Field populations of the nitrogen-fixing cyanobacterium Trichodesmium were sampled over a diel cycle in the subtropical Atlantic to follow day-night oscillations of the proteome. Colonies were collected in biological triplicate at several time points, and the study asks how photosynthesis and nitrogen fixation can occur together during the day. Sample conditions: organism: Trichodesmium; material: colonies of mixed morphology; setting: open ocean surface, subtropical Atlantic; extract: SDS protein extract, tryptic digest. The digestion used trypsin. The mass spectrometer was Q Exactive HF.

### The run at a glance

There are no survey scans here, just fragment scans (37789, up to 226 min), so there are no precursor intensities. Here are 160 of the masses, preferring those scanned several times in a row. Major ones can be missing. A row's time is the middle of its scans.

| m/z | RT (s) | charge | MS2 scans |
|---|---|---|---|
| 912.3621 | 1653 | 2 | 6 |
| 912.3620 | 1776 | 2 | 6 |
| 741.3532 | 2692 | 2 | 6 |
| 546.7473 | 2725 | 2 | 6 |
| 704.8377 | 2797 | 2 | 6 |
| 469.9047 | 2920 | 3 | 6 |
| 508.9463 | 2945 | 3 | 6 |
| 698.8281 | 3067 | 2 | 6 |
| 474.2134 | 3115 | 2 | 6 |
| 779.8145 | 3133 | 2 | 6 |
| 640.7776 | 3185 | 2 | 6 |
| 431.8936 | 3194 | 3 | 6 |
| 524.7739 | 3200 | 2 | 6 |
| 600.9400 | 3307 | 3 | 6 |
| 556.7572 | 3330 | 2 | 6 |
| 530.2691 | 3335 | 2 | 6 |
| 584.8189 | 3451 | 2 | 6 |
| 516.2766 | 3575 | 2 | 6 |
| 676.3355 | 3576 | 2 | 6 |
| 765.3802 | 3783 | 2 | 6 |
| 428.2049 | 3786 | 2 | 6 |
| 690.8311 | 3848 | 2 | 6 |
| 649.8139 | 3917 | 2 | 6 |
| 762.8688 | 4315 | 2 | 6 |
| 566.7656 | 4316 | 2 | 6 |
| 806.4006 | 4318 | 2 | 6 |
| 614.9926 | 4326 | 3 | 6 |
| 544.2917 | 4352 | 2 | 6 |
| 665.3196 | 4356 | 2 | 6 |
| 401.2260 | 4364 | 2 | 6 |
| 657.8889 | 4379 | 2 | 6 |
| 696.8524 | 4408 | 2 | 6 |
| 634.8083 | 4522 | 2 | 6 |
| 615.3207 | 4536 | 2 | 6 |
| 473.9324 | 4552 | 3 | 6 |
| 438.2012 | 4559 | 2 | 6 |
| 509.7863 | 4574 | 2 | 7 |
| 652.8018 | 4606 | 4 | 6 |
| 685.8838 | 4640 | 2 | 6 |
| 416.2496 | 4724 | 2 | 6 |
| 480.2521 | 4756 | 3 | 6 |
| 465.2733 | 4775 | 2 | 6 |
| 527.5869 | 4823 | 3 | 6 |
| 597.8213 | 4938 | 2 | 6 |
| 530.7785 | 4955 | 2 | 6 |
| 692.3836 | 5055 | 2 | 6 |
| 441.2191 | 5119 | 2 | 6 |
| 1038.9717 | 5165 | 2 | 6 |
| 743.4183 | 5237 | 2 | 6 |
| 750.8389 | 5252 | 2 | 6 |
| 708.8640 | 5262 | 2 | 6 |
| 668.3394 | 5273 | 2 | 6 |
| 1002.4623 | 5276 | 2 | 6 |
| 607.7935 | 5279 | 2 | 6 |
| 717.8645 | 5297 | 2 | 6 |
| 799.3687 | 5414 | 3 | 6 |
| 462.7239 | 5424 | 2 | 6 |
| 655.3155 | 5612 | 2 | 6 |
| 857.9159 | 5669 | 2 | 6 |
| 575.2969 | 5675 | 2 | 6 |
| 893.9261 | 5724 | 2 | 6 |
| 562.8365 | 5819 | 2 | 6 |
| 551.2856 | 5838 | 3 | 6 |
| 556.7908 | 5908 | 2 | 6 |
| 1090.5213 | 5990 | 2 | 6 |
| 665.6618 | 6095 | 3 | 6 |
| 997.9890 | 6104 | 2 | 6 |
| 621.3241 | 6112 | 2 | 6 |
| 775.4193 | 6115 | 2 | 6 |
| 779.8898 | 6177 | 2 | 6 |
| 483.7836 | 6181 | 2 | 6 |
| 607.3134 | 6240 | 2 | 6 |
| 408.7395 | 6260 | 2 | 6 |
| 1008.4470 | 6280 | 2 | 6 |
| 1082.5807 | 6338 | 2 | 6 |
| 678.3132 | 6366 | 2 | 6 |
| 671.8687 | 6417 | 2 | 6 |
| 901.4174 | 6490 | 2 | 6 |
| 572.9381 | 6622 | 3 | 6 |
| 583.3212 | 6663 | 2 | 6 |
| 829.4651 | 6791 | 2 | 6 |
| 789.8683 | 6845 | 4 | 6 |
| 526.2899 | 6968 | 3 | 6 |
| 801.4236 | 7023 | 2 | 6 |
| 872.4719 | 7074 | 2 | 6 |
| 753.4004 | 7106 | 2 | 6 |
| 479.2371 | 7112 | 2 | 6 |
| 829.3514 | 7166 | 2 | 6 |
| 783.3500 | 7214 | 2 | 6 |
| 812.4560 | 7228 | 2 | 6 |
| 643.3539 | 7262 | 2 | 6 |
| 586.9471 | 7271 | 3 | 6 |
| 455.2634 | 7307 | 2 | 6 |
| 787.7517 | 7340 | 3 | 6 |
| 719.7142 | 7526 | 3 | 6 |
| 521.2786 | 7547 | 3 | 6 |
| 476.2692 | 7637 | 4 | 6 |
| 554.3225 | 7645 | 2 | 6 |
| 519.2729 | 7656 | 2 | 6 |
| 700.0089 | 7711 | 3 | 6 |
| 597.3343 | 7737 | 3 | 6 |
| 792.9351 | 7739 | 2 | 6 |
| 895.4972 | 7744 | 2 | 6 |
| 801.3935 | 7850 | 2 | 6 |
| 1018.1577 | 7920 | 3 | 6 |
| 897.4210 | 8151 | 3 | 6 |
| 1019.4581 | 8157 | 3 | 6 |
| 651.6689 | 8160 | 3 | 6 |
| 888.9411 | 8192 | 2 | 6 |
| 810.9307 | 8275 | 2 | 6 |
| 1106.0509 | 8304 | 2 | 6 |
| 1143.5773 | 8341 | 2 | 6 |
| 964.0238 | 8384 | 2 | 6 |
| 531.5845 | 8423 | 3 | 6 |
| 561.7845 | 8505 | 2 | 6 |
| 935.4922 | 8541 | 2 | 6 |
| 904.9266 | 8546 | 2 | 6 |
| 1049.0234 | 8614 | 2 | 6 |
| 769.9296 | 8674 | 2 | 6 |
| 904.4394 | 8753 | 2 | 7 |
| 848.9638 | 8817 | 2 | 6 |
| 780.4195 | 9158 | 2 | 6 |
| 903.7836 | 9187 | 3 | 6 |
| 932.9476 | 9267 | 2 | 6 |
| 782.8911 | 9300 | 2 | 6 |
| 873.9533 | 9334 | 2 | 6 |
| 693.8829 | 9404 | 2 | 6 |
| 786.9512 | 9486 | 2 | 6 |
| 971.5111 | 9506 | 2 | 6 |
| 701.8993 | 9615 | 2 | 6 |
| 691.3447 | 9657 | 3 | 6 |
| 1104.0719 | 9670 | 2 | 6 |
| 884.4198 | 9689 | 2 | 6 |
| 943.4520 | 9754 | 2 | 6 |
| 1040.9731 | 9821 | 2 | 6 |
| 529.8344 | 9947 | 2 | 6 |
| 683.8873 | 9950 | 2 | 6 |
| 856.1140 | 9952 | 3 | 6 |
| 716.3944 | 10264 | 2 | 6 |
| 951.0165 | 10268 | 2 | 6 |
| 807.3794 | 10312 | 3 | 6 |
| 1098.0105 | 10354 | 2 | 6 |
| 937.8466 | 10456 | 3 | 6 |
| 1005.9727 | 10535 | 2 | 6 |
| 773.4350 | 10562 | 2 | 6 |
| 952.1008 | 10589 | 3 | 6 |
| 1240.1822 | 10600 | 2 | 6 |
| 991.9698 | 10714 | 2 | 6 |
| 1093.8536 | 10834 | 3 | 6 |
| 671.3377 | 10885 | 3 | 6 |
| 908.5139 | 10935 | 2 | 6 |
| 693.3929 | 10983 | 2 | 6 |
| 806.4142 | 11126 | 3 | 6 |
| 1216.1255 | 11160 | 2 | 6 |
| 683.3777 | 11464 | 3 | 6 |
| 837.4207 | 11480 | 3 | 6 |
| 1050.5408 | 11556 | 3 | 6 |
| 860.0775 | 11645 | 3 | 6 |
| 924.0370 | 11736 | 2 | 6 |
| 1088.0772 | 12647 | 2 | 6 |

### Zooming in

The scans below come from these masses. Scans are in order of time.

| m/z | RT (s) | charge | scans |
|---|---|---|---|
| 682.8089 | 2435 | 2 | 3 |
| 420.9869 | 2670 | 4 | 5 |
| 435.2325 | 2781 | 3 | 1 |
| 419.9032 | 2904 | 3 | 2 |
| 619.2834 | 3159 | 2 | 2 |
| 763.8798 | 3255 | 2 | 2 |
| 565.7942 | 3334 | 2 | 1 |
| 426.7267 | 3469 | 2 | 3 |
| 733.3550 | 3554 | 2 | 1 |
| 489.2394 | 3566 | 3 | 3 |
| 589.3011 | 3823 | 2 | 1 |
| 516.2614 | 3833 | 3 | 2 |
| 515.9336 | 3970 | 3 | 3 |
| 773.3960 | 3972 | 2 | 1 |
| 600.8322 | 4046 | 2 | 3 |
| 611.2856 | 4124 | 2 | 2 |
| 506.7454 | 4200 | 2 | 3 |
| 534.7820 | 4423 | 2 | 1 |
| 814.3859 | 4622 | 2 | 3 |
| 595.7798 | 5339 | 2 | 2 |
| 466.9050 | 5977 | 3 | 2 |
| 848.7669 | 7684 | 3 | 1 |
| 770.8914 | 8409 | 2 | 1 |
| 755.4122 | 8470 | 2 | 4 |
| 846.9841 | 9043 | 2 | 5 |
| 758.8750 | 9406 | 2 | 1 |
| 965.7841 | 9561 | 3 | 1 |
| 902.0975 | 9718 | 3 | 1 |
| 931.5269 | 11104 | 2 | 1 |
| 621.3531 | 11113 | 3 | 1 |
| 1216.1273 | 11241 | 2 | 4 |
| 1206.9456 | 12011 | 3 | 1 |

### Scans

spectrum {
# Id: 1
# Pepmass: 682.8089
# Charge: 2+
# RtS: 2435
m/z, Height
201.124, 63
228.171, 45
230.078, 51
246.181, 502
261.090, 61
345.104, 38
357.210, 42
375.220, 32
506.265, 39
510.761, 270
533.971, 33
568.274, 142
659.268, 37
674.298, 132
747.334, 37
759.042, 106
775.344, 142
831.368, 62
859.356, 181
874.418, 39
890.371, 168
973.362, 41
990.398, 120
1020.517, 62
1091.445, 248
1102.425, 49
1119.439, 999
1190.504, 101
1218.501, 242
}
Peak annotations:
246.181 y2
375.220 y3
506.265 y4
1020.517 y9
510.761 y9^2
568.274 y10^2
230.078 b2
345.104 b3
659.268 b6
859.356 b8
990.398 b9
1119.439 b10
1218.501 b11
228.171 y2-18
357.210 y3-18
973.362 b9-17
1091.445 a10
674.298 parent-17^2
261.090 int EM
Peptide: NDDGTRAEMEVK 0.99

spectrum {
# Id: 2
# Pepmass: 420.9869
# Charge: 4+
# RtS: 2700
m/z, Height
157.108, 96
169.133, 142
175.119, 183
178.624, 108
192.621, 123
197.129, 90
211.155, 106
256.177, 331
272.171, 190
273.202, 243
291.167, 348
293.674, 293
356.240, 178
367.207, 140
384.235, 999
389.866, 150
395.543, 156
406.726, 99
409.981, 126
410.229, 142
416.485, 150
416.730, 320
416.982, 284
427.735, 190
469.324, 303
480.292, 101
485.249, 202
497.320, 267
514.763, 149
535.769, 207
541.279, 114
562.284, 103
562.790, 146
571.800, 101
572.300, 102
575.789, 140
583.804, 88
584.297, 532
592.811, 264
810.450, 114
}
Peak annotations:
175.119 y1
272.171 y2
293.674 y5^2
291.167 y7^3
592.811 y10^2
395.543 y10^3
256.177 b2
384.235 b3
192.621 b3^2
497.320 b4
810.450 b7
157.108 y1-18
427.735 y7-17^2
485.249 y8-17^2
535.769 y9-17^2
583.804 y10-18^2
584.297 y10-17^2
367.207 b3-17
480.292 b4-17
356.240 a3
469.324 a4
416.485 parent-18^4
416.730 parent-17^4
416.982 parent-17^4 isotope
Peptide: RVQLPTDRETGRPR 0.99

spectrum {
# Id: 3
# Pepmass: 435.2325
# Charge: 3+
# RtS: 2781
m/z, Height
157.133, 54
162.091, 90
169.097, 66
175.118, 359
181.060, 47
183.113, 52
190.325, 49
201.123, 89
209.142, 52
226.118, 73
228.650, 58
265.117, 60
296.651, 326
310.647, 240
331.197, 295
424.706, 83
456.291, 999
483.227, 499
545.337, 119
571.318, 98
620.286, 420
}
Peak annotations:
175.118 y1
456.291 y4
228.650 y4^2
571.318 y5
483.227 b4
620.286 b5
310.647 b5^2
424.706 b7^2
169.097 int PA
Peptide: NRPDHIDPALR 0.99

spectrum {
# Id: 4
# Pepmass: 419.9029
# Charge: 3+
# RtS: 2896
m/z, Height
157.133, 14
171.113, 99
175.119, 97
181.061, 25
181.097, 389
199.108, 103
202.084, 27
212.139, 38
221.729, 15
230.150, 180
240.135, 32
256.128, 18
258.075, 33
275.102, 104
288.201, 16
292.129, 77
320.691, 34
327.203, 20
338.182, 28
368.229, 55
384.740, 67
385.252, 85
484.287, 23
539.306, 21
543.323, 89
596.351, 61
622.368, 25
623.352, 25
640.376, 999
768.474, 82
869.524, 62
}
Peak annotations:
175.119 y1
543.323 y5
640.376 y6
320.691 y6^2
768.474 y7
384.740 y7^2
199.108 b2
622.368 y6-18
623.352 y6-17
181.097 b2-18
171.113 a2
292.129 int SGF
Peptide: TPSGFKPVPTAR 0.90

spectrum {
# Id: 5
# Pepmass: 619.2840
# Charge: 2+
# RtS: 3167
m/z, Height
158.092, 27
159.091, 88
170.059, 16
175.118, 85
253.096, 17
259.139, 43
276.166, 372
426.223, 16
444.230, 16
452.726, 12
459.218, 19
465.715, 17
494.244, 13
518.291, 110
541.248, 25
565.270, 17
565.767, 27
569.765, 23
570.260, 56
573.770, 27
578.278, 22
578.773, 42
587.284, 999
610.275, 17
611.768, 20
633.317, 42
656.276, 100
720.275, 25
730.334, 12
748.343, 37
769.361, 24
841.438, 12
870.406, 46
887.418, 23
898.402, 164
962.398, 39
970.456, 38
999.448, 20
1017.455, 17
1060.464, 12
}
Peak annotations:
175.118 y1
276.166 y2
518.291 y4
633.317 y5
748.343 y6
452.726 y7^2
720.275 b5
962.398 b7
158.092 y1-17
259.139 y2-17
730.334 y6-18
887.418 y7-17
426.223 b3-64
541.248 b4-64
656.276 b5-64
769.361 b6-64
898.402 b7-64
999.448 b8-64
587.284 parent-64^2
610.275 parent-18^2
159.091 imm(W)
Peptide: WM[Oxidation]RDDLETR 0.70; or none of these 0.30

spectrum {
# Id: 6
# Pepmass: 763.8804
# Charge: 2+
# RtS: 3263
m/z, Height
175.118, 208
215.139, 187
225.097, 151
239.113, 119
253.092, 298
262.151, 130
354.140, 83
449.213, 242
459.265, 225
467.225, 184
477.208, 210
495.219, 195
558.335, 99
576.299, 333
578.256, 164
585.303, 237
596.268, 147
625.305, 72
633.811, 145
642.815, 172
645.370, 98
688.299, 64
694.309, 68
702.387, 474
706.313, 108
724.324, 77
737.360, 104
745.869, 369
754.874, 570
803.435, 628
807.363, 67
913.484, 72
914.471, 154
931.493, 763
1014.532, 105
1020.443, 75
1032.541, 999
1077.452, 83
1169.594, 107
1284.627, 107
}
Peak annotations:
175.118 y1
459.265 y4
558.335 y5
645.370 y6
702.387 y7
803.435 y8
931.493 y9
1032.541 y10
1169.594 y11
585.303 y11^2
1284.627 y12
642.815 y12^2
495.219 b4
596.268 b5
724.324 b6
913.484 y9-18
914.471 y9-17
1014.532 y10-18
576.299 y11-18^2
633.811 y12-18^2
477.208 b4-18
578.256 b5-18
706.313 b6-18
807.363 b7-18
215.139 a2
467.225 a4
754.874 parent-18^2
225.097 int DH-28
239.113 int HT
253.092 int DH
354.140 int DHT
Peptide: EIDHTQTGSVGNLR 0.99

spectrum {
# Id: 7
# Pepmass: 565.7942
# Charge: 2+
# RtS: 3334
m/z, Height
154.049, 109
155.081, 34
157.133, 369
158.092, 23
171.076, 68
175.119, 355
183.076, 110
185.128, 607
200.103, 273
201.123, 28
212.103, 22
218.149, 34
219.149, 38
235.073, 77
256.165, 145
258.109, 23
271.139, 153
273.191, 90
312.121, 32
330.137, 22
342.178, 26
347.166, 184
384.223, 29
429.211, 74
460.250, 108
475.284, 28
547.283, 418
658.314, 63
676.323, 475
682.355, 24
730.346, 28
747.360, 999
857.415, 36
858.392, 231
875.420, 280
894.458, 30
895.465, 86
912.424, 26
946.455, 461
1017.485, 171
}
Peak annotations:
175.119 y1
347.166 y3
460.250 y4
547.283 y5
676.323 y6
747.360 y7
875.420 y8
946.455 y9
1017.485 y10
185.128 b2
256.165 b3
384.223 b4
158.092 y1-17
330.137 y3-17
658.314 y6-18
857.415 y8-18
858.392 y8-17
429.211 y8-18^2
157.133 a2
200.103 int AQ
201.123 int SL
271.139 int AAQ
342.178 int AAQA
Peptide: LAAQAESLGDR 0.99

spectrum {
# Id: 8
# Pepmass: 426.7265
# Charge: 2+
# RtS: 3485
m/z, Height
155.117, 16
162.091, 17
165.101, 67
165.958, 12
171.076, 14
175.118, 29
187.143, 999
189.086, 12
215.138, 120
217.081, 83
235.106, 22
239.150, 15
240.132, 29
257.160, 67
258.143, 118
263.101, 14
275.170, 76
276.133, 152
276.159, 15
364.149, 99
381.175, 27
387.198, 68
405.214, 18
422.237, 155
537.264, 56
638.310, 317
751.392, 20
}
Peak annotations:
275.170 y2
422.237 y3
537.264 y4
638.310 y5
751.392 y6
215.138 b2
257.160 y2-18
258.143 y2-17
405.214 y3-17
187.143 a2
189.086 int TD-28
217.081 int TD
235.106 int DF-28
263.101 int DF
276.133 int FQ
364.149 int TDF
Peptide: TLTDFQK 0.90

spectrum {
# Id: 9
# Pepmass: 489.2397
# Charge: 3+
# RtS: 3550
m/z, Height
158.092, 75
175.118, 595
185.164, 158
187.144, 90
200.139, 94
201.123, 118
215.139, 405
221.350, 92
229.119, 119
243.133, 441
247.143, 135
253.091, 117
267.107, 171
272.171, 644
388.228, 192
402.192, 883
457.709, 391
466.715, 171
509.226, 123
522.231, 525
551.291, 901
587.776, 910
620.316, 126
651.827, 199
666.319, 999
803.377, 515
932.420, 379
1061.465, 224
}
Peak annotations:
175.118 y1
388.228 y3
551.291 y4
666.319 y5
803.377 y6
402.192 y6^2
932.420 y7
466.715 y7^2
1061.465 y8
587.776 y9^2
651.827 y10^2
158.092 y1-17
457.709 y7-18^2
522.231 y8-18^2
215.139 int IE-28
243.133 int IE
253.091 int HD
267.107 int EH
Peptide: YKIEEHDYNVR 0.99

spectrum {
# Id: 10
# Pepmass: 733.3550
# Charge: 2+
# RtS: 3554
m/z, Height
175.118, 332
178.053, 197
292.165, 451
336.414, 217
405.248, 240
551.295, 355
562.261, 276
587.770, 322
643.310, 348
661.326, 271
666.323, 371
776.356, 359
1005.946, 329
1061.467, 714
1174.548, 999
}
The same neutral mass as scan 9, in a different charge state and at about the same time. Shared peaks include scan 9's y1, y4, y5, y8 and y9^2.
Peak annotations:
175.118 y1
551.295 y4
666.323 y5
1061.467 y8
1174.548 y9
587.770 y9^2
292.165 b2
405.248 b3
643.310 y10-17^2
Peptide: YKIEEHDYNVR 0.98

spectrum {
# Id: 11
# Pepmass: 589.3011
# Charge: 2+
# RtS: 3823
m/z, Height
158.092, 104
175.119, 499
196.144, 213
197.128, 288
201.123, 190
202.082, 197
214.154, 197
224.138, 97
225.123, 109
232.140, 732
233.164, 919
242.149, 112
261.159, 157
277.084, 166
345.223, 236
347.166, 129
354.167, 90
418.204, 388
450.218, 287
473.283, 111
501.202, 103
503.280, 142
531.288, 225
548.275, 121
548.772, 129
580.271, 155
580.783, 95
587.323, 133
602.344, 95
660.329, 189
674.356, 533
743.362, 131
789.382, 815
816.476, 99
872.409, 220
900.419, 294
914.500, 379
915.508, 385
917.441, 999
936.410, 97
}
Peak annotations:
175.119 y1
345.223 y3
473.283 y4
587.323 y5
674.356 y6
789.382 y7
917.441 y8
261.159 b2
158.092 y1-17
900.419 y8-17
450.218 y8-18^2
233.164 a2
580.783 parent-17^2
202.082 int SN
214.154 int LQ-28
242.149 int LQ
Peptide: FLQDSNQGIR 0.99

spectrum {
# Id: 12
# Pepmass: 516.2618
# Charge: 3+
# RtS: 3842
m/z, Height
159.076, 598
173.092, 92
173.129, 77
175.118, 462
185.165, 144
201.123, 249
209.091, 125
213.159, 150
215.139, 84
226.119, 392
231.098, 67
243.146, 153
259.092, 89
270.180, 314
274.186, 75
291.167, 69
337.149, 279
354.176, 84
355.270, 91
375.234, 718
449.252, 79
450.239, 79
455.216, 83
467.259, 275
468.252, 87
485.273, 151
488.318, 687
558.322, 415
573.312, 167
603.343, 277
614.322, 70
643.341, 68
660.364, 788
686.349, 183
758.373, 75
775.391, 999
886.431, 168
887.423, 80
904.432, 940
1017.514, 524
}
Peak annotations:
175.118 y1
274.186 y2
375.234 y3
488.318 y4
603.343 y5
660.364 y6
775.391 y7
904.432 y8
1017.514 y9
573.312 y10^2
159.076 b2
643.341 b6
758.373 y7-17
886.431 y8-18
173.129 int TV-28
201.123 int TV
215.139 int IT
243.146 int NK
485.273 int ENKL
Peptide: SAENKLEN[Deamidated]GDITVR 0.99

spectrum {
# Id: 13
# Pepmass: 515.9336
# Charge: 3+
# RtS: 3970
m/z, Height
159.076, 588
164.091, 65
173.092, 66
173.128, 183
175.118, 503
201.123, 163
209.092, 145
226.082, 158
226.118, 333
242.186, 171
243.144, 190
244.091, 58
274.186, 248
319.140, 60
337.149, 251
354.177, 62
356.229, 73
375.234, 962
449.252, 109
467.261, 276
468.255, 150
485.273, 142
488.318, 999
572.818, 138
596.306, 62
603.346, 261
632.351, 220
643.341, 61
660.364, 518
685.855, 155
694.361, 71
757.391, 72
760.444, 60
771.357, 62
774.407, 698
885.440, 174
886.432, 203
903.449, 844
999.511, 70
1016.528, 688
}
Against scan 12, the neutral mass is about 0.98 Da lighter. Recurring here: that scan's b2, b6, y1, y2, y3, y4, y5 and y6. Moved by the same mass, divided by the ion's charge: that scan's y7 to 774.407, y8 to 903.449, y9 to 1016.528, y10^2 to 572.818.
Peak annotations:
175.118 y1
274.186 y2
375.234 y3
488.318 y4
603.346 y5
660.364 y6
774.407 y7
903.449 y8
1016.528 y9
572.818 y10^2
694.361 y12^2
159.076 b2
643.341 b6
886.432 b8
885.440 y8-18
999.511 y9-17
173.128 int TV-28
201.123 int TV
226.082 int EN-18
242.186 int KL
243.144 int NK
244.091 int EN
356.229 int NKL
485.273 int ENKL
Peptide: SAENKLENGDITVR 0.99

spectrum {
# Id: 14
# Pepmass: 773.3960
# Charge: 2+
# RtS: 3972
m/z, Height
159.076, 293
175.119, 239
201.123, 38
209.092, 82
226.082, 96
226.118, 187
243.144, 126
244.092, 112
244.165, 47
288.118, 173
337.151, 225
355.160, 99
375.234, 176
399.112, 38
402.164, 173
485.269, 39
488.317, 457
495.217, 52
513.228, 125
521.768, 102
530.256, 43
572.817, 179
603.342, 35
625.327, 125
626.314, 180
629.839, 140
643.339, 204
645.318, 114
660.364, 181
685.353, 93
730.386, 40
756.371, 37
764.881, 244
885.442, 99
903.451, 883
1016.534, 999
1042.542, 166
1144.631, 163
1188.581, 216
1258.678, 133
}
The same neutral mass as scan 13, in a different charge state and at about the same time. Shared peaks include scan 13's y1, y3, y4, y5, y6, y8, y9 and y10^2.
Peak annotations:
175.119 y1
375.234 y3
488.317 y4
603.342 y5
660.364 y6
903.451 y8
1016.534 y9
1144.631 y10
572.817 y10^2
1258.678 y11
629.839 y11^2
159.076 b2
288.118 b3
402.164 b4
530.256 b5
643.339 b6
885.442 y8-18
685.353 y12-18^2
513.228 b5-17
625.327 b6-18
626.314 b6-17
764.881 parent-17^2
201.123 int TV
226.082 int EN-18
243.144 int NK
244.092 int EN
485.269 int ENKL
Peptide: SAENKLENGDITVR 0.99

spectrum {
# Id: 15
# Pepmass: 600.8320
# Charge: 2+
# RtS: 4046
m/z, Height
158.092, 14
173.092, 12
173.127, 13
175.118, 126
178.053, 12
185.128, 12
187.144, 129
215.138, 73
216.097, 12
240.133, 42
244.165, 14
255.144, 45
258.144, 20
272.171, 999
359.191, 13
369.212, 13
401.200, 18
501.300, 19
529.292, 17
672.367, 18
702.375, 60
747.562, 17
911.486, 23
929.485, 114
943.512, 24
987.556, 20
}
Peak annotations:
175.118 y1
272.171 y2
672.367 y6
943.512 y9
258.144 b2
359.191 b3
529.292 b5
929.485 b9
158.092 y1-17
255.144 y2-17
240.133 b2-18
911.486 b9-18
501.300 a5
173.092 int TA
185.128 int AL
187.144 int IT-28
215.138 int IT
401.200 int ETGI
Peptide: KETGITALDPR 0.99

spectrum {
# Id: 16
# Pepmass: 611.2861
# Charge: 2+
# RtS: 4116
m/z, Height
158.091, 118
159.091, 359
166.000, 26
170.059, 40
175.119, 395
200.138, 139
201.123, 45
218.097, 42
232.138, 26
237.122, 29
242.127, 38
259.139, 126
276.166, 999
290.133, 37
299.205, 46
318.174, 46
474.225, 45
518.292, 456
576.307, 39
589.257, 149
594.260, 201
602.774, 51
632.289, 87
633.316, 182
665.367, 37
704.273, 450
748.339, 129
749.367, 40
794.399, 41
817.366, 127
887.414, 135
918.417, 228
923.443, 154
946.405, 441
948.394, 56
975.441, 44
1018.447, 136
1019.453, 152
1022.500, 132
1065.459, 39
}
Peak annotations:
175.119 y1
276.166 y2
518.292 y4
633.316 y5
748.339 y6
474.225 b3
589.257 b4
704.273 b5
817.366 b6
946.405 b7
158.091 y1-17
259.139 y2-17
887.414 y7-17
1018.447 y8-17
290.133 a2
918.417 a7
602.774 parent-17^2
159.091 imm(W)
1019.453 y8-17 isotope
Peptide: WMRDDLETR 0.99

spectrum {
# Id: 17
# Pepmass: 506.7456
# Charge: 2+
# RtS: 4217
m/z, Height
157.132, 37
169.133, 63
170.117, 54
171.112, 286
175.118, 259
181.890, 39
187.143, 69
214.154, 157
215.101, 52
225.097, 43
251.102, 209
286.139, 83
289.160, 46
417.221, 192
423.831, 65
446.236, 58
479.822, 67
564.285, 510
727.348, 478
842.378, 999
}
Peak annotations:
175.118 y1
289.160 y2
417.221 y3
564.285 y4
727.348 y5
842.378 y6
171.112 b2
286.139 b3
215.101 int VD
Peptide: AVDYFQNR 0.99

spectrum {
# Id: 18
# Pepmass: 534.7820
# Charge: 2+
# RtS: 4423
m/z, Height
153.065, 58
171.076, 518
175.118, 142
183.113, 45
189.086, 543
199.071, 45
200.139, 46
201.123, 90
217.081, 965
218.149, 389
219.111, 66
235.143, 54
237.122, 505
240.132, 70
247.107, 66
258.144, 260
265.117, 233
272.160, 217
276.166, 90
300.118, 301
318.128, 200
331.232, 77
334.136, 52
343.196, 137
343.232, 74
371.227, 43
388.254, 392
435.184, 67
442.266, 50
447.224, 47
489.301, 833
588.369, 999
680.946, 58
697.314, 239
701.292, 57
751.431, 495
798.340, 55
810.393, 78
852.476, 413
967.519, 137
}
Peak annotations:
218.149 y2
331.232 y3
388.254 y4
489.301 y5
588.369 y6
751.431 y7
852.476 y8
217.081 b2
318.128 b3
200.139 y2-18
201.123 y2-17
371.227 y4-17
199.071 b2-18
300.118 b3-18
189.086 a2
237.122 int TY-28
240.132 int VTG-18
247.107 int TY-18
258.144 int VTG
265.117 int TY
272.160 int TGL
343.196 int TGLA
Peptide: TDTYVTGLAK 0.99

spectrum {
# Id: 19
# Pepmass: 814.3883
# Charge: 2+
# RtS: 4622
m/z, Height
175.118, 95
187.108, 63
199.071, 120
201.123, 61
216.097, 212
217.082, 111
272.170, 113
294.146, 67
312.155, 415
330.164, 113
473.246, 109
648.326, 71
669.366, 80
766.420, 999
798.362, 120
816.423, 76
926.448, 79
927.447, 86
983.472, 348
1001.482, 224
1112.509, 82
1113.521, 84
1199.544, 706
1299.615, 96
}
Peak annotations:
473.246 y4
669.366 y6
766.420 y7
926.448 y8
983.472 y9
1112.509 y10
1199.544 y11
217.082 b2
330.164 b3
199.071 b2-18
312.155 b3-18
187.108 int VS
201.123 int SI
927.447 y8 isotope
1113.521 y10 isotope
Peptide: ESIVSEGC[Carbamidomethyl]PPVS[Formyl]NPK 0.85; or none of these 0.15

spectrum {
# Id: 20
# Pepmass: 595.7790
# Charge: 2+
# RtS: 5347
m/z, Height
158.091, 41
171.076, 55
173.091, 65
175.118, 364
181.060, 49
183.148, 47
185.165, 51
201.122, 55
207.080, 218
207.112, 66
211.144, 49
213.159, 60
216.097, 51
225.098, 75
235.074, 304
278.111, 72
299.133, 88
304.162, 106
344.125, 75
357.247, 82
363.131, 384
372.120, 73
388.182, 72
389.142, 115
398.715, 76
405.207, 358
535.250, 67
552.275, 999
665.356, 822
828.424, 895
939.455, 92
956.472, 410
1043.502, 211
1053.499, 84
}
Peak annotations:
175.118 y1
304.162 y2
405.207 y3
552.275 y4
665.356 y5
828.424 y6
956.472 y7
1043.502 y8
235.074 b2
363.131 b3
158.091 y1-17
388.182 y3-17
535.250 y4-17
939.455 y7-17
171.076 b2-64
299.133 b3-64
207.080 a2
216.097 int SQ
Peptide: M[Oxidation]SQYIFTER 0.99

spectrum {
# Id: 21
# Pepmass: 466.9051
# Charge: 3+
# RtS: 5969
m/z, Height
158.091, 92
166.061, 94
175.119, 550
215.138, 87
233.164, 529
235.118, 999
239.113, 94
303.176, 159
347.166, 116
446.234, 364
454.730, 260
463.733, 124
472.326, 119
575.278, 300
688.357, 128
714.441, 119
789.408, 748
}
Peak annotations:
175.119 y1
347.166 y3
446.234 y4
575.278 y5
688.357 y6
789.408 y7
463.733 y8^2
158.091 y1-17
454.730 y8-18^2
233.164 a2
215.138 int TI
235.118 int PH
239.113 int HT
Peptide: FIDPHTIEVGDR 0.99

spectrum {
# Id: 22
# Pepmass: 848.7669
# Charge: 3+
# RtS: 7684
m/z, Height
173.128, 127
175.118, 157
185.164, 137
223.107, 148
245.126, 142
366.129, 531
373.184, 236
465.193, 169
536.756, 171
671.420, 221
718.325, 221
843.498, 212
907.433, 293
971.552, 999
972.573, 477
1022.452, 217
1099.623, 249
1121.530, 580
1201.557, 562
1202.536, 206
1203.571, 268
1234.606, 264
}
Peak annotations:
175.118 y1
671.420 y7
843.498 y9
971.552 y11
1099.623 y12
718.325 b6
536.756 b10^2
1201.557 b11
245.126 int PF
373.184 int PFQ
Peptide: IESHNHPSAVEPFQGAATGVGGILR 0.90

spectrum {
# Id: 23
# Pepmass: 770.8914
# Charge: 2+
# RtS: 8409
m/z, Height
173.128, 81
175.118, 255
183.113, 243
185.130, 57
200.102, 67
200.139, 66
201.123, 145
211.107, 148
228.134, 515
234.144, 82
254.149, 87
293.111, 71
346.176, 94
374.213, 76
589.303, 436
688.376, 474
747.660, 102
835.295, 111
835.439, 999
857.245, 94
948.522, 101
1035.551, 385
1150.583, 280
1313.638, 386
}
Peak annotations:
175.118 y1
374.213 y3
589.303 y5
688.376 y6
835.439 y7
948.522 y8
1035.551 y9
1150.583 y10
1313.638 y11
228.134 b2
211.107 b2-17
200.139 a2
173.128 int SI-28
183.113 int SI-18
200.102 int AQ
201.123 int SI
Peptide: LNYDSIFVNTAQR 0.99

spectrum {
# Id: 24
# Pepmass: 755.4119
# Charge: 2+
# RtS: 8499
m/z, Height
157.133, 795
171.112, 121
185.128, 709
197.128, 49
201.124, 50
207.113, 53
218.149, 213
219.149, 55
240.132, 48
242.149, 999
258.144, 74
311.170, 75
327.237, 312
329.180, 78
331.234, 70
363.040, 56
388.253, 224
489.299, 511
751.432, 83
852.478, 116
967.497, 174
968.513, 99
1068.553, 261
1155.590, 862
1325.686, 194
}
Against scan 18, the neutral mass is about 441.26 Da heavier. Shared peaks include scan 18's y2, y3, y4, y5, y7 and y8.
Peak annotations:
218.149 y2
331.234 y3
388.253 y4
489.299 y5
751.432 y7
852.478 y8
967.497 y9
1068.553 y10
1155.590 y11
1325.686 y13
185.128 b2
242.149 b3
201.124 y2-17
157.133 a2
171.112 int LG
240.132 int GIS-18
258.144 int GIS
Peptide: ALGISTDTYVTGLAK 0.99

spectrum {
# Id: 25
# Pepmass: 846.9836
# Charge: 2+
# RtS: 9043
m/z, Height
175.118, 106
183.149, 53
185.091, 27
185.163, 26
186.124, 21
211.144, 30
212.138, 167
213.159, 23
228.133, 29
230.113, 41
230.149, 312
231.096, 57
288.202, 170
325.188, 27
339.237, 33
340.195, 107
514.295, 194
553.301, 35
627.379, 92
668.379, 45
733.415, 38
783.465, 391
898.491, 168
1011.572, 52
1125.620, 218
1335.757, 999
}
Peak annotations:
175.118 y1
288.202 y2
627.379 y5
783.465 y7
898.491 y8
1011.572 y9
1125.620 y10
1335.757 y12
668.379 y12^2
230.113 b3
340.195 b4-18
183.149 int PI-28
211.144 int PI
212.138 int TK-18
228.133 int IN
230.149 int TK
339.237 int KPI
Peptide: GATKPINLDGVVPE[Methyl]LR 0.25; or none of these 0.75

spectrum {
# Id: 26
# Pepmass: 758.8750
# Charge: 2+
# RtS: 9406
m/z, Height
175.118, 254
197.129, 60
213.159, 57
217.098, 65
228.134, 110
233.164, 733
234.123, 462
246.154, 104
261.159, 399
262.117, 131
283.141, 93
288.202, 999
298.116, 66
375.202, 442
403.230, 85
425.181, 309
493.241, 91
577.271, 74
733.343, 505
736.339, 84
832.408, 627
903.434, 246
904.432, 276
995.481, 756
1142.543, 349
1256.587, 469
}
Peak annotations:
175.118 y1
288.202 y2
403.230 y3
733.343 y6
832.408 y7
995.481 y8
1142.543 y9
1256.587 y10
261.159 b2
375.202 b3
233.164 a2
228.134 int LN
234.123 int NF-28
262.117 int NF
425.181 int NFY
Peptide: FLNFYVNSEDIR 0.99

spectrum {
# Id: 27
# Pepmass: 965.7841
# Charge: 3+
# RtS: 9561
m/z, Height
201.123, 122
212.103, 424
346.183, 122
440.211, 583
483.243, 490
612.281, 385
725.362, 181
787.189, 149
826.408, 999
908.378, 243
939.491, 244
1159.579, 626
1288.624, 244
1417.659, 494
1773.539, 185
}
Peak annotations:
346.183 y3
483.243 y4
612.281 y5
725.362 y6
826.408 y7
939.491 y8
1159.579 y10
1288.624 y11
1417.659 y12
908.378 b9-18
212.103 int PN
440.211 int PNID
Peptide: LGTM[Oxidation]GEYGTPNIDIEEGYITIEHNGR 0.90

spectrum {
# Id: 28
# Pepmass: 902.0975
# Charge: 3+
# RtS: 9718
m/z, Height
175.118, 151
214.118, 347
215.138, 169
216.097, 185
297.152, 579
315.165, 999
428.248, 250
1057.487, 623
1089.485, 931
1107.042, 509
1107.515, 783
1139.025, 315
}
Peak annotations:
175.118 y1
1089.485 y20^2
1139.025 y21^2
214.118 b2
315.165 b3
428.248 b4
1057.487 y20-64^2
297.152 b3-18
215.138 int TL
216.097 int NT
Peptide: VNTLVGSALEAVRGEQAEADDEQM[Oxidation]R 0.60; or none of these 0.40

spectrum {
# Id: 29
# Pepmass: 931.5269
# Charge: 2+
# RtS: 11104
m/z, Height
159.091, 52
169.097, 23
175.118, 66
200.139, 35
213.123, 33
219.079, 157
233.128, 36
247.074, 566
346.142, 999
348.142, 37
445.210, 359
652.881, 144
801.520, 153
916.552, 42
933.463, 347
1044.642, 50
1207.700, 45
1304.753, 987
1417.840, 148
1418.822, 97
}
Peak annotations:
175.118 y1
801.520 y7
916.552 y8
1044.642 y9
1207.700 y10
1304.753 y11
652.881 y11^2
1417.840 y12
247.074 b2
346.142 b3
445.210 b4
219.079 a2
Peptide: DMVVIPYKDSLLLLSR 0.99

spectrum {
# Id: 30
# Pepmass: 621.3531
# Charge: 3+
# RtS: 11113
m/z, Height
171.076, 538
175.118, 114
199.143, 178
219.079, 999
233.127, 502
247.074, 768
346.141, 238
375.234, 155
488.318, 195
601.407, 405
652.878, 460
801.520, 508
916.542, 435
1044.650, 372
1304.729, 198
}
The same neutral mass as scan 29, at another charge and at about the same time. Shared peaks include scan 29's b2, b3, y1, y7, y8, y9 and y11^2.
Peak annotations:
175.118 y1
375.234 y3
488.318 y4
601.407 y5
801.520 y7
916.542 y8
1044.650 y9
652.878 y11^2
247.074 b2
346.141 b3
219.079 a2
199.143 int VV
Peptide: DMVVIPYKDSLLLLSR 0.99

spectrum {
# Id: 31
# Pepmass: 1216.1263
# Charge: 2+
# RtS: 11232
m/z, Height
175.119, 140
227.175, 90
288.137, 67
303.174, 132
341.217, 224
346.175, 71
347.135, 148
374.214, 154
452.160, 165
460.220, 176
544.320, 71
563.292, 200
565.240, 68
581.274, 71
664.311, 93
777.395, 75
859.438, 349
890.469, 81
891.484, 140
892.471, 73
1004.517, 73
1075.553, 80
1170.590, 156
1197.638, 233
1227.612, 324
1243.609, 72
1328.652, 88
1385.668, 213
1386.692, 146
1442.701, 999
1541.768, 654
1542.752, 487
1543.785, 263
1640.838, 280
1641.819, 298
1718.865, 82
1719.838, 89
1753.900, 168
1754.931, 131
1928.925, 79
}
Peak annotations:
175.119 y1
303.174 y3
374.214 y4
544.320 y6
859.438 y8
1170.590 y11
1227.612 y12
1328.652 y13
1385.668 y14
1442.701 y15
1541.768 y16
1640.838 y17
227.175 b2
341.217 b3
288.137 int C[Propionamide]L
452.160 int NYC[Propionamide]
565.240 int INYC[Propionamide]
Peptide: LINYC[Propionamide]LVVGGTGPVDEWGIAGAR 0.75; or none of these 0.25

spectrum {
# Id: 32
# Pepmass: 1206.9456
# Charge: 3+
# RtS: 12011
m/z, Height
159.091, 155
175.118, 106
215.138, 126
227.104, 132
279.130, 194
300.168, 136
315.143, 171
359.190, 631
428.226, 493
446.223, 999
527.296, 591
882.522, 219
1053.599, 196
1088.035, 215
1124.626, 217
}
Peak annotations:
359.190 y3
446.223 y4
882.522 y8
1053.599 y10
1124.626 y11
300.168 b2
428.226 b3
527.296 b4
315.143 int WQ
159.091 imm(W)
Peptide: IWQVLPLGPTGFGNSPYQAYSAM[Oxidation]AGNPLLISPDK 0.60; or none of these 0.40

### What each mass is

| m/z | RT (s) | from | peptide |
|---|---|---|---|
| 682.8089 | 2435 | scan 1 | NDDGTRAEMEVK |
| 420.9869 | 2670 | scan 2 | RVQLPTDRETGRPR |
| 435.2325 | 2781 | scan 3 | NRPDHIDPALR |
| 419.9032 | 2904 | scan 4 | TPSGFKPVPTAR |
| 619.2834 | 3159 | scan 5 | WM[Oxidation]RDDLETR (uncertain) |
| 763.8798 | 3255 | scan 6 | EIDHTQTGSVGNLR |
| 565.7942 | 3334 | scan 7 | LAAQAESLGDR |
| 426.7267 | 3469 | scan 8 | TLTDFQK |
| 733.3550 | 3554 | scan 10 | YKIEEHDYNVR |
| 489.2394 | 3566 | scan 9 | YKIEEHDYNVR |
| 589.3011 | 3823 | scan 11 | FLQDSNQGIR |
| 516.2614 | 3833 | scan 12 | SAENKLEN[Deamidated]GDITVR |
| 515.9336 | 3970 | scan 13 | SAENKLENGDITVR |
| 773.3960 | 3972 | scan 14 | SAENKLENGDITVR |
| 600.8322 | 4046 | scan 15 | KETGITALDPR |
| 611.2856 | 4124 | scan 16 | WMRDDLETR |
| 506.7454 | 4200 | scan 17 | AVDYFQNR |
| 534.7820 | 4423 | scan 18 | TDTYVTGLAK |
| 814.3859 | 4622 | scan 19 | ESIVSEGC[Carbamidomethyl]PPVS[Formyl]NPK |
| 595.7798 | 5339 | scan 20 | M[Oxidation]SQYIFTER |
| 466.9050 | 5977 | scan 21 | FIDPHTIEVGDR |
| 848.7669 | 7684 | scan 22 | IESHNHPSAVEPFQGAATGVGGILR |
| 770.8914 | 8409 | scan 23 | LNYDSIFVNTAQR |
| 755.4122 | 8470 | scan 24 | ALGISTDTYVTGLAK |
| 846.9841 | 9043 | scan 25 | GATKPINLDGVVPE[Methyl]LR (only a guess) |
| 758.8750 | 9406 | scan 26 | FLNFYVNSEDIR |
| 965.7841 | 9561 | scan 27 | LGTM[Oxidation]GEYGTPNIDIEEGYITIEHNGR |
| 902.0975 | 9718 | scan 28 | VNTLVGSALEAVRGEQAEADDEQM[Oxidation]R (uncertain) |
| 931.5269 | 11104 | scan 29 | DMVVIPYKDSLLLLSR |
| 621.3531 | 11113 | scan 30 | DMVVIPYKDSLLLLSR |
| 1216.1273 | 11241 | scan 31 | LINYC[Propionamide]LVVGGTGPVDEWGIAGAR (uncertain) |
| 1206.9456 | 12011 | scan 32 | IWQVLPLGPTGFGNSPYQAYSAM[Oxidation]AGNPLLISPDK (uncertain) |